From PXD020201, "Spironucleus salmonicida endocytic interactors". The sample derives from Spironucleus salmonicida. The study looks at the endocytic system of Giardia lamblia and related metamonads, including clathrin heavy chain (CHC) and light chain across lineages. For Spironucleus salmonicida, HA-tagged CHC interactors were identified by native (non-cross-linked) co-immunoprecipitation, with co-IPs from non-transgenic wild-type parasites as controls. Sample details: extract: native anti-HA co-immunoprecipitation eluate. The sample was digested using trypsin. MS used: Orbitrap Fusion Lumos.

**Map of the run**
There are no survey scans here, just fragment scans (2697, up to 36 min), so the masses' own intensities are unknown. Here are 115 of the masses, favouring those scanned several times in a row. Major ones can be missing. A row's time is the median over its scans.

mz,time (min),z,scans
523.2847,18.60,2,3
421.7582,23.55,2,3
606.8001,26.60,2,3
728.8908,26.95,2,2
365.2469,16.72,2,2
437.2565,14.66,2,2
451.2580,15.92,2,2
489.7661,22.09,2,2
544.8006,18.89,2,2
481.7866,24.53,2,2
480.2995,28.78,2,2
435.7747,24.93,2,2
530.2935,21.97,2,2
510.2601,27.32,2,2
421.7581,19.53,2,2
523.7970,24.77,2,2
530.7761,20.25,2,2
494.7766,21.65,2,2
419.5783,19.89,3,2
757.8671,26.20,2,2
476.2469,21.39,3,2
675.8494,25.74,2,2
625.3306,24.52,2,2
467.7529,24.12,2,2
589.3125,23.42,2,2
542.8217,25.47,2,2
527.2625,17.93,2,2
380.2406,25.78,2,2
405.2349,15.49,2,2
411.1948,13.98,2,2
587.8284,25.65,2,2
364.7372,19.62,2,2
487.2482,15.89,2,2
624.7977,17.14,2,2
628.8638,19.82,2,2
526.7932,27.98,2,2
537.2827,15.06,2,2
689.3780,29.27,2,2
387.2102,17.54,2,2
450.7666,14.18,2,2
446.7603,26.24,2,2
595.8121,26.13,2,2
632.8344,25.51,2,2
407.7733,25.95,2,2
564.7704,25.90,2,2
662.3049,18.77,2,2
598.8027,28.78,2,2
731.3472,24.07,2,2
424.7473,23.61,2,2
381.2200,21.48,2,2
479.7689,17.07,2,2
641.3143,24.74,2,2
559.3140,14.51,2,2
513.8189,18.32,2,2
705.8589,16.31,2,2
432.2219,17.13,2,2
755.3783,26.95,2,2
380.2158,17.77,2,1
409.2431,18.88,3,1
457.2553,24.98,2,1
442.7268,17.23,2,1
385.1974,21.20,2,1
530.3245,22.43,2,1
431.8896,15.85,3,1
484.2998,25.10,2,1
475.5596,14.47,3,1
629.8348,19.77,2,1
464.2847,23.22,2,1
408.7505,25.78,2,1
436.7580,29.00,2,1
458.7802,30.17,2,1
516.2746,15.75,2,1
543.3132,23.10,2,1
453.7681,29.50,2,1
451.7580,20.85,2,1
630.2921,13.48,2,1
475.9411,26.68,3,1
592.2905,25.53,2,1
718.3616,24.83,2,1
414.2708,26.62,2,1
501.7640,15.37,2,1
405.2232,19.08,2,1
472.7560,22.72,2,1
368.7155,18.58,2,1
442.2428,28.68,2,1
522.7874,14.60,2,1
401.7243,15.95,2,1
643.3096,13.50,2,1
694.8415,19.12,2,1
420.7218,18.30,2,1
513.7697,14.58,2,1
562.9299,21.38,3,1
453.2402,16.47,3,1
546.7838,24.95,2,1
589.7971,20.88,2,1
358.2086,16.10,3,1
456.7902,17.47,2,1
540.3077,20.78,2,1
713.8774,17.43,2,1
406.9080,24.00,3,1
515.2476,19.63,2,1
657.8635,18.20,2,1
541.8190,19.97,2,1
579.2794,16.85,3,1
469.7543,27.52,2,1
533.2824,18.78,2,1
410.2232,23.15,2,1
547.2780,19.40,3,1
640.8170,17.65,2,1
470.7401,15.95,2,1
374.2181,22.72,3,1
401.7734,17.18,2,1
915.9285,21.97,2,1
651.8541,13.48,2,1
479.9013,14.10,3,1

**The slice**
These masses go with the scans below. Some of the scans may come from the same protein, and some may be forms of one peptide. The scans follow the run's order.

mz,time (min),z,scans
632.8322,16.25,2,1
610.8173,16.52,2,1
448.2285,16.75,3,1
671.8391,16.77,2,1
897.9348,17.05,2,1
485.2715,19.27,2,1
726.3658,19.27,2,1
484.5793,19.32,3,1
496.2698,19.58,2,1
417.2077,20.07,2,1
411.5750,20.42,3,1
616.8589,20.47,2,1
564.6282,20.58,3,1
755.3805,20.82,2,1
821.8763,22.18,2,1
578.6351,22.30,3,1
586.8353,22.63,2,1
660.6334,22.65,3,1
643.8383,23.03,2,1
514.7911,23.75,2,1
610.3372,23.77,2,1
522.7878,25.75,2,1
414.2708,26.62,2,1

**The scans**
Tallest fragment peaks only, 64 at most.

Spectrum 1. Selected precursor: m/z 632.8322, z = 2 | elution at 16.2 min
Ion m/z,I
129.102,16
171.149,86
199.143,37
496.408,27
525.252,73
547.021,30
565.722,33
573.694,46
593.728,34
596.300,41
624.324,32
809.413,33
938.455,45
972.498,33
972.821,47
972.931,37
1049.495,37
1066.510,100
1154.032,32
What it could be:
1. VVQENVYASQK	fairly confident, 90%
Identified fragments: [(129.102, "y_1-H2O"), (171.149, "a_2"), (199.143, "b_2"), (525.252, "y_9-NH3++"), (596.300, "y_5"), (809.413, "y_7"), (938.455, "y_8"), (1049.495, "y_9-NH3"), (1066.510, "y_9")]

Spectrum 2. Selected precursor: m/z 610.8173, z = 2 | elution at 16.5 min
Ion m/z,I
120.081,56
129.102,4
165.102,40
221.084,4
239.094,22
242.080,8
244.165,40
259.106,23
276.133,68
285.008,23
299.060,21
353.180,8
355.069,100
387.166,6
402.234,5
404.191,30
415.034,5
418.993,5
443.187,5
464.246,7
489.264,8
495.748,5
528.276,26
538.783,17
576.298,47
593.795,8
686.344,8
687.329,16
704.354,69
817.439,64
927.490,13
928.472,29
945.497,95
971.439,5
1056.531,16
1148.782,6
What it could be:
1. FQQIQSSSAPK	confident, 99%
Identified fragments: [(120.081, "F immonium"), (129.102, "y_1-H2O"), (244.165, "y_2"), (259.106, "b_2-NH3"), (276.133, "b_2"), (387.166, "b_3-NH3"), (402.234, "y_4"), (404.191, "b_3"), (464.246, "y_9-H2O++"), (489.264, "y_5"), (528.276, "y_10-H2O++"), (576.298, "y_6"), (686.344, "y_7-H2O"), (687.329, "y_7-NH3"), (704.354, "y_7"), (817.439, "y_8"), (927.490, "y_9-H2O"), (928.472, "y_9-NH3"), (945.497, "y_9")]

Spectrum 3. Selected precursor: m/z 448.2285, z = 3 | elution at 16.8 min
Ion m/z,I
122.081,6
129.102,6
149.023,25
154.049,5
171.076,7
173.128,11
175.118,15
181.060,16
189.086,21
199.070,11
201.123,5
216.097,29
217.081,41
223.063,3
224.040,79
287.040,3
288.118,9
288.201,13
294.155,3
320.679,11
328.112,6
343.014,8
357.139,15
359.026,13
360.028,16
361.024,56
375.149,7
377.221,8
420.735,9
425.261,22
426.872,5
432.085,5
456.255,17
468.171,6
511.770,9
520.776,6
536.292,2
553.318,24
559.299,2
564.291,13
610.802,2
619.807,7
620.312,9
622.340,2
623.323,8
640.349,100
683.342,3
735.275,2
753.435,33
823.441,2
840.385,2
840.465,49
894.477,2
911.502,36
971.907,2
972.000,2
What it could be:
1. SQSEASISQHLR	confident, 99%
Identified fragments: [(173.128, "internal-SI-CO"), (175.118, "y_1"), (189.086, "internal-SE-CO"), (199.070, "b_2-NH3"), (201.123, "internal-SI"), (216.097, "b_2"), (217.081, "internal-SE"), (288.118, "internal-SEA"), (288.201, "y_2"), (320.679, "y_5++"), (375.149, "internal-SEAS"), (377.221, "y_6++"), (420.735, "y_7++"), (425.261, "y_3"), (456.255, "y_8++"), (511.770, "y_9-H2O++"), (520.776, "y_9++"), (536.292, "y_4-NH3"), (553.318, "y_4"), (564.291, "y_10++"), (619.807, "y_11-NH3++"), (620.312, "y_11-NH3++ M+1"), (622.340, "y_5-H2O"), (623.323, "y_5-NH3"), (640.349, "y_5"), (753.435, "y_6"), (823.441, "y_7-NH3"), (840.465, "y_7"), (894.477, "y_8-NH3"), (911.502, "y_8")]

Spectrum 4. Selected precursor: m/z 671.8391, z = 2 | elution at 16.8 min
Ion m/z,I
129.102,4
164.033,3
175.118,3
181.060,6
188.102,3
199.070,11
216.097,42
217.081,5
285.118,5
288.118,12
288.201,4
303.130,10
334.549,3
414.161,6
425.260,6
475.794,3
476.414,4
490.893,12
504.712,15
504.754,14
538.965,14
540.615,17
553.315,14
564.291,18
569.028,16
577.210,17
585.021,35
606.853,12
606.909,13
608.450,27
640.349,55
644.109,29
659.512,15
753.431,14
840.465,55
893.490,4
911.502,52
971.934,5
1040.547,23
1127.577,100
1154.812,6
The same neutral mass as scan 3, in a different charge state and at about the same time. Shared peaks include scan 3's y_2, y_3, y_4, y_5, y_6, y_7, y_8 and y_10++.
What it could be:
1. SQSEASISQHLR	confident, 99%
Identified fragments: [(175.118, "y_1"), (188.102, "a_2"), (199.070, "b_2-NH3"), (216.097, "b_2"), (217.081, "internal-SE"), (285.118, "b_3-H2O"), (288.118, "internal-SEA"), (288.201, "y_2"), (303.130, "b_3"), (414.161, "b_4-H2O"), (425.260, "y_3"), (553.315, "y_4"), (564.291, "y_10++"), (640.349, "y_5"), (753.431, "y_6"), (840.465, "y_7"), (893.490, "y_8-H2O"), (911.502, "y_8"), (1040.547, "y_9"), (1127.577, "y_10")]

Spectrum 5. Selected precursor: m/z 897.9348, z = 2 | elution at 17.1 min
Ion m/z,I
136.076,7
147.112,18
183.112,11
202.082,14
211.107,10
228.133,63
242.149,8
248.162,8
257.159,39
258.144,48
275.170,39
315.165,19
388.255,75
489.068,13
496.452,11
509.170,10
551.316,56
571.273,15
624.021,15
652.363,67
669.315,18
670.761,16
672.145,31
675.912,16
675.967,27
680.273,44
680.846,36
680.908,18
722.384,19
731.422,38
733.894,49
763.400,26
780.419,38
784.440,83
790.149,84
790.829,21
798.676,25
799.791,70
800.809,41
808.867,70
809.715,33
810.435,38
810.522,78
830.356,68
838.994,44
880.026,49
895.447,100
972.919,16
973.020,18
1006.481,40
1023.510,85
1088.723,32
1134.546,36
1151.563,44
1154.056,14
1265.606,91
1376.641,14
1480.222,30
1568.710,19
What it could be:
1. LNSSQNQQDQTYLQK	confident, 99%
Identified fragments: [(136.076, "Y immonium"), (147.112, "y_1"), (202.082, "internal-NS"), (211.107, "b_2-NH3"), (228.133, "b_2"), (242.149, "internal-LQ"), (257.159, "y_2-H2O"), (258.144, "y_2-NH3"), (275.170, "y_2"), (315.165, "b_3"), (388.255, "y_3"), (551.316, "y_4"), (652.363, "y_5"), (763.400, "y_6-NH3"), (780.419, "y_6"), (895.447, "y_7"), (1006.481, "y_8-NH3"), (1023.510, "y_8"), (1134.546, "y_9-NH3"), (1151.563, "y_9"), (1265.606, "y_10"), (1376.641, "y_11-NH3")]

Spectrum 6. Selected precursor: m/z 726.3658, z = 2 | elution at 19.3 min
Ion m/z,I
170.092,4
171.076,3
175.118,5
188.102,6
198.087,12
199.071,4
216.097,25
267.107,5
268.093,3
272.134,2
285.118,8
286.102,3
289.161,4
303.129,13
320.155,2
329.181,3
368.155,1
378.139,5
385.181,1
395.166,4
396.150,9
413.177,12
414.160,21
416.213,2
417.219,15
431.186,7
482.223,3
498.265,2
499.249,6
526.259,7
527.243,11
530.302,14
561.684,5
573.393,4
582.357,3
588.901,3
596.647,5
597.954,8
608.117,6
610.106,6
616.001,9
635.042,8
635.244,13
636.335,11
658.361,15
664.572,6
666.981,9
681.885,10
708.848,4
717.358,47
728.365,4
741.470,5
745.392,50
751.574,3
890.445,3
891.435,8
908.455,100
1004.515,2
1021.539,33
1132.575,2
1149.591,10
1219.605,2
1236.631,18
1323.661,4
What it could be:
1. QSSQIYSQIQNR	confident, 99%
Identified fragments: [(175.118, "y_1"), (188.102, "a_2"), (198.087, "b_2-H2O"), (199.071, "b_2-NH3"), (216.097, "b_2"), (272.134, "y_2-NH3"), (285.118, "b_3-H2O"), (286.102, "b_3-NH3"), (289.161, "y_2"), (303.129, "b_3"), (329.181, "internal-SQI"), (413.177, "b_4-H2O"), (414.160, "b_4-NH3"), (416.213, "internal-SSQI"), (417.219, "y_3"), (431.186, "b_4"), (526.259, "b_5-H2O"), (527.243, "b_5-NH3"), (530.302, "y_4"), (658.361, "y_5"), (717.358, "prec-H2O++"), (728.365, "y_6-NH3"), (745.392, "y_6"), (890.445, "y_7-H2O"), (891.435, "y_7-NH3"), (908.455, "y_7"), (1004.515, "y_8-NH3"), (1021.539, "y_8"), (1132.575, "y_9-NH3"), (1149.591, "y_9"), (1219.605, "y_10-NH3"), (1236.631, "y_10"), (1323.661, "y_11")]

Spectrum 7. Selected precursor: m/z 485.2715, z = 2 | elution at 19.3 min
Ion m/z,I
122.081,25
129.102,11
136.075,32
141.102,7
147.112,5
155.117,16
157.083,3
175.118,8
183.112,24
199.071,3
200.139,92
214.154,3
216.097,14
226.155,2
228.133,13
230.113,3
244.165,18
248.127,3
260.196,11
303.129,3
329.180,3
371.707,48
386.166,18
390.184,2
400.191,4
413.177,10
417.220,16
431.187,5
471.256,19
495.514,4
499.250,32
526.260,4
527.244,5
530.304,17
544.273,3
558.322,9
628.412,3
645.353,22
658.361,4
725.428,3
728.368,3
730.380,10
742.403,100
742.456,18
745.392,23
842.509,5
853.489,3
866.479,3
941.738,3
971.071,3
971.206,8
What it could be:
1. NLPSSNLPK	confident, 99%
Identified fragments: [(129.102, "y_1-H2O"), (147.112, "y_1"), (200.139, "a_2"), (226.155, "y_2-H2O"), (228.133, "b_2"), (244.165, "y_2"), (371.707, "y_7++"), (386.166, "internal-PSSN"), (471.256, "a_5"), (499.250, "b_5"), (558.322, "y_5"), (645.353, "y_6"), (742.403, "y_7")]
Probable second peptide in the scan: QSSQIYSQIQNR/3 at m/z 484.58, with y_1 175.118, b_2 216.097, b_3 303.129, y_3 417.220, b_4 431.187, y_4 530.304, b_5 544.273, y_5 658.361, y_6 745.392

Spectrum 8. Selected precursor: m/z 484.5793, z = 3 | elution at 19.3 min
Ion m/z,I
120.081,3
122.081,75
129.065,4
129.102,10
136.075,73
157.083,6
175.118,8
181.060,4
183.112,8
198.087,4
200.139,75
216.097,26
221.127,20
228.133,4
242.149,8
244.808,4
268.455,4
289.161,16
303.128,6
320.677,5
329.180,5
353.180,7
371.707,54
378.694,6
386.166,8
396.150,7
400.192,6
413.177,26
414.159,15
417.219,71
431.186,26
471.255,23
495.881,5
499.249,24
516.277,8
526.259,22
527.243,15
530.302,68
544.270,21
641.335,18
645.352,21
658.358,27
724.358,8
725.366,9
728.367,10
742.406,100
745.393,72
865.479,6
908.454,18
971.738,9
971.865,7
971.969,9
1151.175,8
Same neutral mass as scan 6, in a different charge state and at about the same time. Recurring here: that scan's b_4, y_1, y_2, y_3, y_4, y_5, y_6 and y_7.
What it could be:
1. QSSQIYSQIQNR	confident, 99%
Identified fragments: [(136.075, "Y immonium"), (175.118, "y_1"), (198.087, "b_2-H2O"), (216.097, "b_2"), (242.149, "internal-QI"), (289.161, "y_2"), (303.128, "b_3"), (329.180, "internal-SQI"), (400.192, "y_3-NH3"), (413.177, "b_4-H2O"), (414.159, "b_4-NH3"), (417.219, "y_3"), (431.186, "b_4"), (516.277, "a_5"), (526.259, "b_5-H2O"), (527.243, "b_5-NH3"), (530.302, "y_4"), (544.270, "b_5"), (641.335, "y_5-NH3"), (658.358, "y_5"), (728.367, "y_6-NH3"), (745.393, "y_6"), (908.454, "y_7")]

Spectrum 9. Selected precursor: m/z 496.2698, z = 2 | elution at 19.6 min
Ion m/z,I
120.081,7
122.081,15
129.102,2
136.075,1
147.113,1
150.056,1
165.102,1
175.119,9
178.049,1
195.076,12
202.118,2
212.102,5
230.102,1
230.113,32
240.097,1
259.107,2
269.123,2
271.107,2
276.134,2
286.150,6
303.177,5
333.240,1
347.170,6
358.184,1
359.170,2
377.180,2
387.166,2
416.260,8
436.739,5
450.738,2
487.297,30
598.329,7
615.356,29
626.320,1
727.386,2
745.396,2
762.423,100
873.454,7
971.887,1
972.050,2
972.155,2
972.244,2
What it could be:
1. TQFQALQR	confident, 99%
Identified fragments: [(120.081, "F immonium"), (175.119, "y_1"), (202.118, "a_2"), (212.102, "b_2-H2O"), (230.113, "b_2"), (276.134, "internal-QF"), (286.150, "y_2-NH3"), (303.177, "y_2"), (347.170, "internal-FQA"), (359.170, "b_3-H2O"), (377.180, "b_3"), (416.260, "y_3"), (487.297, "y_4"), (598.329, "y_5-NH3"), (615.356, "y_5"), (745.396, "y_6-NH3"), (762.423, "y_6"), (873.454, "y_7-NH3")]

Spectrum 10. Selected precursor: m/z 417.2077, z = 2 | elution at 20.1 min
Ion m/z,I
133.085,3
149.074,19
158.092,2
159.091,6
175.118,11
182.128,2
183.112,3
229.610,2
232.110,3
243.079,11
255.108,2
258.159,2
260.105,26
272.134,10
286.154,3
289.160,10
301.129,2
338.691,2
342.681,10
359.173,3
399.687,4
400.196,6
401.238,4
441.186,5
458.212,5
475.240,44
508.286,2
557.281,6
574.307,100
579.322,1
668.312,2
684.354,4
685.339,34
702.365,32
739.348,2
What it could be:
1. MHGFSVR	tentative, 40%
Identified fragments: [(158.092, "y_1-NH3"), (175.118, "y_1"), (342.681, "y_6-H2O++"), (508.286, "y_4"), (684.354, "y_6-H2O"), (685.339, "y_6-NH3"), (702.365, "y_6")]

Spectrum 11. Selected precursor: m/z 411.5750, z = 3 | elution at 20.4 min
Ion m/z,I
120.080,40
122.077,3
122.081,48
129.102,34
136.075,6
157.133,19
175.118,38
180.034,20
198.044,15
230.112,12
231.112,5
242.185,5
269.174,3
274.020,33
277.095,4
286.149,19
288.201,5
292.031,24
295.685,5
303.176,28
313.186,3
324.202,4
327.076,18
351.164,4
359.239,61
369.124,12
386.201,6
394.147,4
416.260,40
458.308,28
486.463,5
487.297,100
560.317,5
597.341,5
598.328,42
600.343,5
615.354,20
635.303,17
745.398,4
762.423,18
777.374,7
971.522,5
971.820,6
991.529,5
Compared with scan 9, the neutral mass is about 241.18 Da heavier. Recurring here: scan 9's y_1, y_2, y_3, y_4, y_5 and y_6.
What it could be:
1. LKTQFQALQR	confident, 99%
Identified fragments: [(120.080, "F immonium"), (175.118, "y_1"), (230.112, "internal-TQ"), (242.185, "b_2"), (286.149, "y_2-NH3"), (303.176, "y_2"), (313.186, "internal-QAL"), (416.260, "y_3"), (487.297, "y_4"), (560.317, "y_9++"), (598.328, "y_5-NH3"), (600.343, "b_5-H2O"), (615.354, "y_5"), (745.398, "y_6-NH3"), (762.423, "y_6"), (991.529, "y_8")]

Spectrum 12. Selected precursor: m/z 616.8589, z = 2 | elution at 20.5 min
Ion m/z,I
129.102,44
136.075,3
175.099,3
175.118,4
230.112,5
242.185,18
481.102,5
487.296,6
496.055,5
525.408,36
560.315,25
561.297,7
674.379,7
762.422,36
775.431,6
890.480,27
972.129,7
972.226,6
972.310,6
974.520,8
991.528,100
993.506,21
Same neutral mass as scan 11, in a different charge state and at about the same time. The peaks in common include that scan's b_2, y_1, y_4, y_6, y_8 and y_9++.
What it could be:
1. LKTQFQALQR	confident, 99%
Identified fragments: [(175.118, "y_1"), (230.112, "internal-TQ"), (242.185, "b_2"), (487.296, "y_4"), (560.315, "y_9++"), (762.422, "y_6"), (890.480, "y_7"), (991.528, "y_8")]

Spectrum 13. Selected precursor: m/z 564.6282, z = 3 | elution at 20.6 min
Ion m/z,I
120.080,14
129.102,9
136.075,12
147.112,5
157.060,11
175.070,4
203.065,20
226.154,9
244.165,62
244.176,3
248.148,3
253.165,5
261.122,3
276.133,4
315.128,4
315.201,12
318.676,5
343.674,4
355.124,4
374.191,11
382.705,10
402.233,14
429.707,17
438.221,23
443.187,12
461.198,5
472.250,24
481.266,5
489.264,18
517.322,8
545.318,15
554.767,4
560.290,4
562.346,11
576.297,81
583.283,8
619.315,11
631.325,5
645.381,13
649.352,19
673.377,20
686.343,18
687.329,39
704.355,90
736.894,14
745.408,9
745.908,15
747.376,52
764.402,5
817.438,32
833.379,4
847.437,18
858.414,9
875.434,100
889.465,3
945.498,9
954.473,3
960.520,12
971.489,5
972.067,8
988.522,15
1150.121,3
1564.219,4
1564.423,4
Compared with scan 2, the neutral mass is about 471.24 Da heavier. Recurring here: that scan's y_2, y_4, y_5, y_6, y_7, y_8 and y_9. Shifted by that mass: scan 2's b_2 to 747.376 (b_6 here), b_3 to 875.434 (b_7 here).
What it could be:
1. SDLRFQQIQSSSAPK	confident, 99%
Identified fragments: [(120.080, "F immonium"), (129.102, "y_1-H2O"), (147.112, "y_1"), (175.070, "a_2"), (203.065, "b_2"), (226.154, "y_2-H2O"), (244.165, "y_2"), (276.133, "internal-FQ"), (315.201, "y_3"), (343.674, "y_7-H2O++"), (374.191, "b_6++"), (402.233, "y_4"), (429.707, "b_7-NH3++"), (438.221, "b_7++"), (472.250, "b_4"), (489.264, "y_5"), (545.318, "internal-LRFQ"), (560.290, "internal-RFQQ"), (576.297, "y_6"), (619.315, "b_5"), (686.343, "y_7-H2O"), (687.329, "y_7-NH3"), (704.355, "y_7"), (736.894, "y_13-NH3++"), (745.408, "y_13++"), (745.908, "y_13++ M+1"), (747.376, "b_6"), (817.438, "y_8"), (847.437, "a_7"), (858.414, "b_7-NH3"), (875.434, "b_7"), (945.498, "y_9"), (960.520, "a_8"), (971.489, "b_8-NH3"), (988.522, "b_8")]

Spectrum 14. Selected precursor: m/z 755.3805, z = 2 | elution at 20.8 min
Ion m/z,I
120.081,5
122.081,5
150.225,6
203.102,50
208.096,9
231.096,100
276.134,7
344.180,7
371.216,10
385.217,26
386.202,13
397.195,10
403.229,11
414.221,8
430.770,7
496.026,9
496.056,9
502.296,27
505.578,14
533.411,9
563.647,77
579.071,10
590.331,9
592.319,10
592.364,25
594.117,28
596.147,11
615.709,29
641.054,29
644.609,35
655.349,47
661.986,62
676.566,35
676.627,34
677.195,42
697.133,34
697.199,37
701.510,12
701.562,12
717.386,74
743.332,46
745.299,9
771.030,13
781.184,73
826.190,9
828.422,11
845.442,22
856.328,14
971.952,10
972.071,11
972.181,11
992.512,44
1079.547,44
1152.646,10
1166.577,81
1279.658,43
What it could be:
1. TEISSFQSQVQQK	confident, 99%
Identified fragments: [(120.081, "F immonium"), (203.102, "a_2"), (231.096, "b_2"), (344.180, "b_3"), (385.217, "y_3-H2O"), (386.202, "y_3-NH3"), (403.229, "y_3"), (414.221, "y_7-H2O++"), (502.296, "y_4"), (717.386, "y_6"), (828.422, "y_7-NH3"), (845.442, "y_7"), (992.512, "y_8"), (1079.547, "y_9"), (1166.577, "y_10"), (1279.658, "y_11")]

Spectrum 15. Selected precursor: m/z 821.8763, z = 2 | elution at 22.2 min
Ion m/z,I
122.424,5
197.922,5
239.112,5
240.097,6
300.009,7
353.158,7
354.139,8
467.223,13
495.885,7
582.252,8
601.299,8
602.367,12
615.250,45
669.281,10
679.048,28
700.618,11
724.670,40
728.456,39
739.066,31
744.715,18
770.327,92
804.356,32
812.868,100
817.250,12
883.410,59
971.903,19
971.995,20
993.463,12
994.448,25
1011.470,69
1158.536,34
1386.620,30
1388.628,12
What it could be:
1. QQNNFQITSDYER	confident, 99%
Identified fragments: [(239.112, "b_2-H2O"), (240.097, "b_2-NH3"), (353.158, "b_3-H2O"), (354.139, "b_3-NH3"), (467.223, "y_3"), (582.252, "y_4"), (615.250, "b_5-NH3"), (669.281, "y_5"), (770.327, "y_6"), (812.868, "prec-H2O++"), (883.410, "y_7"), (993.463, "y_8-H2O"), (994.448, "y_8-NH3"), (1011.470, "y_8"), (1158.536, "y_9"), (1386.620, "y_11")]

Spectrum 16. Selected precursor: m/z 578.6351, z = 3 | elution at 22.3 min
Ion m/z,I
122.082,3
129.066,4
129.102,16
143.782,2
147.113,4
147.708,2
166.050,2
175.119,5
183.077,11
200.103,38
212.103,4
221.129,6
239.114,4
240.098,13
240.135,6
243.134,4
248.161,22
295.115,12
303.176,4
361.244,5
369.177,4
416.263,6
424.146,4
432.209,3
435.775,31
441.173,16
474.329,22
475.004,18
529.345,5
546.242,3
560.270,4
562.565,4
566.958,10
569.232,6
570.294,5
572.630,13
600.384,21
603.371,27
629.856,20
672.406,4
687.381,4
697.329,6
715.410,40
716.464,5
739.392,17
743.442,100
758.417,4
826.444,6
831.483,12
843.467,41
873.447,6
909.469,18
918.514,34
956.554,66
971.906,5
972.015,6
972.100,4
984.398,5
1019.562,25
What it could be:
1. QQSDQKTSDIELLTK	confident, 99%
Identified fragments: [(129.102, "y_1-H2O"), (147.113, "y_1"), (239.114, "b_2-H2O"), (240.098, "b_2-NH3"), (248.161, "y_2"), (361.244, "y_3"), (432.209, "internal-KTSD"), (441.173, "b_4-H2O"), (474.329, "y_4"), (569.232, "b_5-H2O"), (572.630, "prec-H2O+++"), (603.371, "y_5"), (697.329, "b_6-H2O"), (739.392, "y_13++"), (831.483, "y_7"), (918.514, "y_8"), (1019.562, "y_9")]
Probable second peptide in the scan: AQLQDAIIQR/2 at m/z 578.33, with y_1 175.119, b_2 200.103, y_2 303.176, y_3 416.263, y_4 529.345, y_5 600.384, y_6 715.410, y_7 843.467, y_8 956.554

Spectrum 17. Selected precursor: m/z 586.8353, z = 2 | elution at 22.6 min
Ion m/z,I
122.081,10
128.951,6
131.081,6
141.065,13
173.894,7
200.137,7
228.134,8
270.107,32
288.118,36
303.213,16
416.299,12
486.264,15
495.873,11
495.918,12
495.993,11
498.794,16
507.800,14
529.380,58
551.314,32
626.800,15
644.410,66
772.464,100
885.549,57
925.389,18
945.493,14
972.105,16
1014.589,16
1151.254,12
What it could be:
1. ASELQDIIRK	confident, 99%
Identified fragments: [(131.081, "a_2"), (141.065, "b_2-H2O"), (270.107, "b_3-H2O"), (288.118, "b_3"), (303.213, "y_2"), (416.299, "y_3"), (498.794, "y_8-H2O++"), (507.800, "y_8++"), (529.380, "y_4"), (551.314, "y_9++"), (644.410, "y_5"), (772.464, "y_6"), (885.549, "y_7"), (1014.589, "y_8")]

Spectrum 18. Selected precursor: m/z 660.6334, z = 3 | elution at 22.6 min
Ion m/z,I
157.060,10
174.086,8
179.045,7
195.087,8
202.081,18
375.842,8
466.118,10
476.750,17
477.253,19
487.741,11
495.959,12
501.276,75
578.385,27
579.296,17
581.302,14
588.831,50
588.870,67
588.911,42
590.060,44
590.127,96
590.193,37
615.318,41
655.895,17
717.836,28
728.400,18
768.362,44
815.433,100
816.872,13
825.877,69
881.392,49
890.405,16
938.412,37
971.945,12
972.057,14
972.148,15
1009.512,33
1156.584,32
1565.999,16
What it could be:
1. NSQDTDYFGHSLNPTQR	confident, 99%
Identified fragments: [(174.086, "a_2"), (195.087, "internal-GH"), (202.081, "b_2"), (476.750, "y_8++"), (477.253, "y_8++ M+1"), (501.276, "y_4"), (615.318, "y_5"), (717.836, "y_12++"), (728.400, "y_6"), (768.362, "y_13++"), (815.433, "y_7"), (816.872, "y_14-H2O++"), (825.877, "y_14++"), (881.392, "y_15-NH3++"), (1009.512, "y_9"), (1156.584, "y_10")]

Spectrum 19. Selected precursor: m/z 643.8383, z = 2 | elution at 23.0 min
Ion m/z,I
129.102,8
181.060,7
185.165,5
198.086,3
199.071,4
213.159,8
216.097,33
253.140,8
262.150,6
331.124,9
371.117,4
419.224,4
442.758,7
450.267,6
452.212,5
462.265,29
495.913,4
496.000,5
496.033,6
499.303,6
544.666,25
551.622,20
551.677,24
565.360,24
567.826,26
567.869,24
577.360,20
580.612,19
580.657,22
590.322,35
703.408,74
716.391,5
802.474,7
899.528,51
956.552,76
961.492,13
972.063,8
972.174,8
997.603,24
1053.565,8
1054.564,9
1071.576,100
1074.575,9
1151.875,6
What it could be:
1. SQDGPVLQSLSR	confident, 99%
Identified fragments: [(185.165, "internal-VL-CO"), (198.086, "b_2-H2O"), (199.071, "b_2-NH3"), (213.159, "internal-VL"), (216.097, "b_2"), (262.150, "y_2"), (331.124, "b_3"), (371.117, "b_4-NH3"), (450.267, "y_8++"), (462.265, "y_4"), (590.322, "y_5"), (703.408, "y_6"), (802.474, "y_7"), (899.528, "y_8"), (956.552, "y_9"), (1053.565, "y_10-H2O"), (1054.564, "y_10-H2O M+1"), (1071.576, "y_10")]

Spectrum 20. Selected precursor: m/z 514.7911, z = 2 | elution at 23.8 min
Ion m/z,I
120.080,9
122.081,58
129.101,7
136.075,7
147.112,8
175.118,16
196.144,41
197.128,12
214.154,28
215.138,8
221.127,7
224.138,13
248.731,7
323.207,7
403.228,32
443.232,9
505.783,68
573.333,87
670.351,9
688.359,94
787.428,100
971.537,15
What it could be:
1. QLVDGLVER	confident, 99%
Identified fragments: [(175.118, "y_1"), (214.154, "a_2"), (224.138, "b_2-H2O"), (323.207, "b_3-H2O"), (403.228, "y_3"), (505.783, "prec-H2O++"), (573.333, "y_5"), (670.351, "y_6-H2O"), (688.359, "y_6"), (787.428, "y_7")]

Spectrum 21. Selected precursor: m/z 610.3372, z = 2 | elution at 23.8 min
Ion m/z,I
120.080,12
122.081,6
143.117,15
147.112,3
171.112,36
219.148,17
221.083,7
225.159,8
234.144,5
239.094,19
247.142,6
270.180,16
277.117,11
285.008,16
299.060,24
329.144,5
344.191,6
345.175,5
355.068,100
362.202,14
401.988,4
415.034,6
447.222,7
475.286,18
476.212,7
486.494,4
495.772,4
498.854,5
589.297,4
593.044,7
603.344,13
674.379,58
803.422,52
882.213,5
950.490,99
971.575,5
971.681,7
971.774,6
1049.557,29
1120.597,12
What it could be:
1. VAVFEAQIQSK	confident, 99%
Identified fragments: [(120.080, "F immonium"), (143.117, "a_2"), (147.112, "y_1"), (171.112, "b_2"), (219.148, "internal-VF-CO"), (234.144, "y_2"), (247.142, "internal-VF"), (270.180, "b_3"), (277.117, "internal-FE"), (329.144, "internal-EAQ"), (344.191, "y_3-H2O"), (345.175, "y_3-NH3"), (362.202, "y_3"), (447.222, "internal-AVFE"), (475.286, "y_4"), (476.212, "internal-FEAQ"), (603.344, "y_5"), (674.379, "y_6"), (803.422, "y_7"), (950.490, "y_8"), (1049.557, "y_9"), (1120.597, "y_10")]

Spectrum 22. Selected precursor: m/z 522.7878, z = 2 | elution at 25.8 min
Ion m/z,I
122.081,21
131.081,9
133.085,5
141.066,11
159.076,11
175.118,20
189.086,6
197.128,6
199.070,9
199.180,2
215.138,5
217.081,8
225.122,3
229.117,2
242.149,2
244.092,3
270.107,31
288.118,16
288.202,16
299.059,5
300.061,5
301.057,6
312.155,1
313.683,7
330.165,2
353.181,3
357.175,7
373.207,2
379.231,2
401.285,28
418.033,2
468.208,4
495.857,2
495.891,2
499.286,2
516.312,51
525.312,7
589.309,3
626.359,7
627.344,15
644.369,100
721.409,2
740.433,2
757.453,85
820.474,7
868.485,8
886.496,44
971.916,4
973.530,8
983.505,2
Relative to scan 17, the neutral mass is about 128.10 Da lighter. Recurring here: scan 17's b_3. Moved by the same mass: scan 17's y_2 to 175.118 (y_1 here), y_3 to 288.202 (y_2 here), y_4 to 401.285 (y_3 here), y_5 to 516.312 (y_4 here), y_6 to 644.369 (y_5 here).
What it could be:
1. ASELQDIIR	confident, 99%
Identified fragments: [(131.081, "a_2"), (141.066, "b_2-H2O"), (159.076, "b_2"), (175.118, "y_1"), (189.086, "internal-SE-CO"), (199.070, "internal-SE-H2O"), (217.081, "internal-SE"), (229.117, "internal-DI"), (242.149, "internal-LQ"), (244.092, "internal-QD"), (270.107, "b_3-H2O"), (288.118, "b_3"), (288.202, "y_2"), (312.155, "internal-SEL-H2O"), (313.683, "y_5-H2O++"), (330.165, "internal-SEL"), (357.175, "internal-LQD"), (379.231, "y_6++"), (401.285, "y_3"), (499.286, "y_4-NH3"), (516.312, "y_4"), (626.359, "y_5-H2O"), (627.344, "y_5-NH3"), (644.369, "y_5"), (740.433, "y_6-NH3"), (757.453, "y_6"), (868.485, "y_7-H2O"), (886.496, "y_7"), (973.530, "y_8")]

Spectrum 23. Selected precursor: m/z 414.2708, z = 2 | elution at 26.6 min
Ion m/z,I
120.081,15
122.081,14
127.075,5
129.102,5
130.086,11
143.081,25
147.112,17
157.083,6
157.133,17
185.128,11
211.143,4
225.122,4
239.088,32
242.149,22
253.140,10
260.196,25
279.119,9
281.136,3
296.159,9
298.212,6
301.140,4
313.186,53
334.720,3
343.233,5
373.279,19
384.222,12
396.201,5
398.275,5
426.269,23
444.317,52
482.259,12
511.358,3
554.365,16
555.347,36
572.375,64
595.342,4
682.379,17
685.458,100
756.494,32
What it could be:
1. AALQALLK	confident, 99%
Identified fragments: [(129.102, "y_1-H2O"), (130.086, "y_1-NH3"), (143.081, "b_2"), (147.112, "y_1"), (157.133, "internal-AL-CO"), (185.128, "internal-AL"), (242.149, "internal-LQ"), (260.196, "y_2"), (298.212, "internal-ALL"), (313.186, "internal-ALQ"), (334.720, "y_6-NH3++"), (343.233, "y_6++"), (373.279, "y_3"), (384.222, "b_4"), (426.269, "internal-LQAL"), (444.317, "y_4"), (555.347, "y_5-NH3"), (572.375, "y_5"), (685.458, "y_6"), (756.494, "y_7")]

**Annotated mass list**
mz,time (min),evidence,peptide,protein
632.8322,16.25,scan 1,VVQENVYASQK,Uncharacterized protein (V6LFP3)
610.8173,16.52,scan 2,FQQIQSSSAPK,Uncharacterized protein (V6LNY4)
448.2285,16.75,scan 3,SQSEASISQHLR,Uncharacterized protein (V6LNY4)
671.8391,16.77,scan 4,SQSEASISQHLR,Uncharacterized protein (V6LNY4)
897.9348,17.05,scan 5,LNSSQNQQDQTYLQK,Uncharacterized protein (V6LNY4)
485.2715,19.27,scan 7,NLPSSNLPK,Uncharacterized protein (V6LFP3)
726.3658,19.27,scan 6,QSSQIYSQIQNR,Uncharacterized protein (V6LNY4)
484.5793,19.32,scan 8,QSSQIYSQIQNR,Uncharacterized protein (V6LNY4)
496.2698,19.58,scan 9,TQFQALQR,Uncharacterized protein (V6LNY4)
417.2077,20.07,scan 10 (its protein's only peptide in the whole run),MHGFSVR (only a guess),"CTP synthase (V6LHT4), if the peptide is right (rests on one peptide)"
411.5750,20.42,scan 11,LKTQFQALQR,Uncharacterized protein (V6LNY4)
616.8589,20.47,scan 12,LKTQFQALQR,Uncharacterized protein (V6LNY4)
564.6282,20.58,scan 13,SDLRFQQIQSSSAPK,Uncharacterized protein (V6LNY4)
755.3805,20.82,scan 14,TEISSFQSQVQQK,Uncharacterized protein (V6LNY4)
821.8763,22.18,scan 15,QQNNFQITSDYER,Uncharacterized protein (V6LNY4)
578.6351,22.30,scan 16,QQSDQKTSDIELLTK,Uncharacterized protein (V6LNY4)
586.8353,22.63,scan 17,ASELQDIIRK,Uncharacterized protein (V6LNY4)
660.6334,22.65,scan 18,NSQDTDYFGHSLNPTQR,Uncharacterized protein (V6LNY4)
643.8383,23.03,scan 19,SQDGPVLQSLSR,Uncharacterized protein (V6LNY4)
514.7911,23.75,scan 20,QLVDGLVER,Uncharacterized protein (V6LFP3)
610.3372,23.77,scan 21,VAVFEAQIQSK,Uncharacterized protein (V6LNY4)
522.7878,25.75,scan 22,ASELQDIIR,Uncharacterized protein (V6LNY4)
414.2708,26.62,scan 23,AALQALLK,Uncharacterized protein (V6LNY4)

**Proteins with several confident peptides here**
- Scans 1, 7 and 20: 3 peptides of Uncharacterized protein (SS50377_16991, V6LFP3). These scans cover residues 535-543, 1025-1033 and 1125-1135 of its 1179 residues.
- Scans 2, 3, 4, 5, 6, 8, 9, 11, 12, 13, 14, 15, 16, 17, 18, 19, 21, 22 and 23: 16 peptides of Uncharacterized protein (SS50377_13697, V6LNY4). These scans cover residues 38-49, 54-63, 81-88, 192-233, 313-325, 368-379, 499-509, 560-572, 603-612, 674-688 and 792-808 of its 951 residues.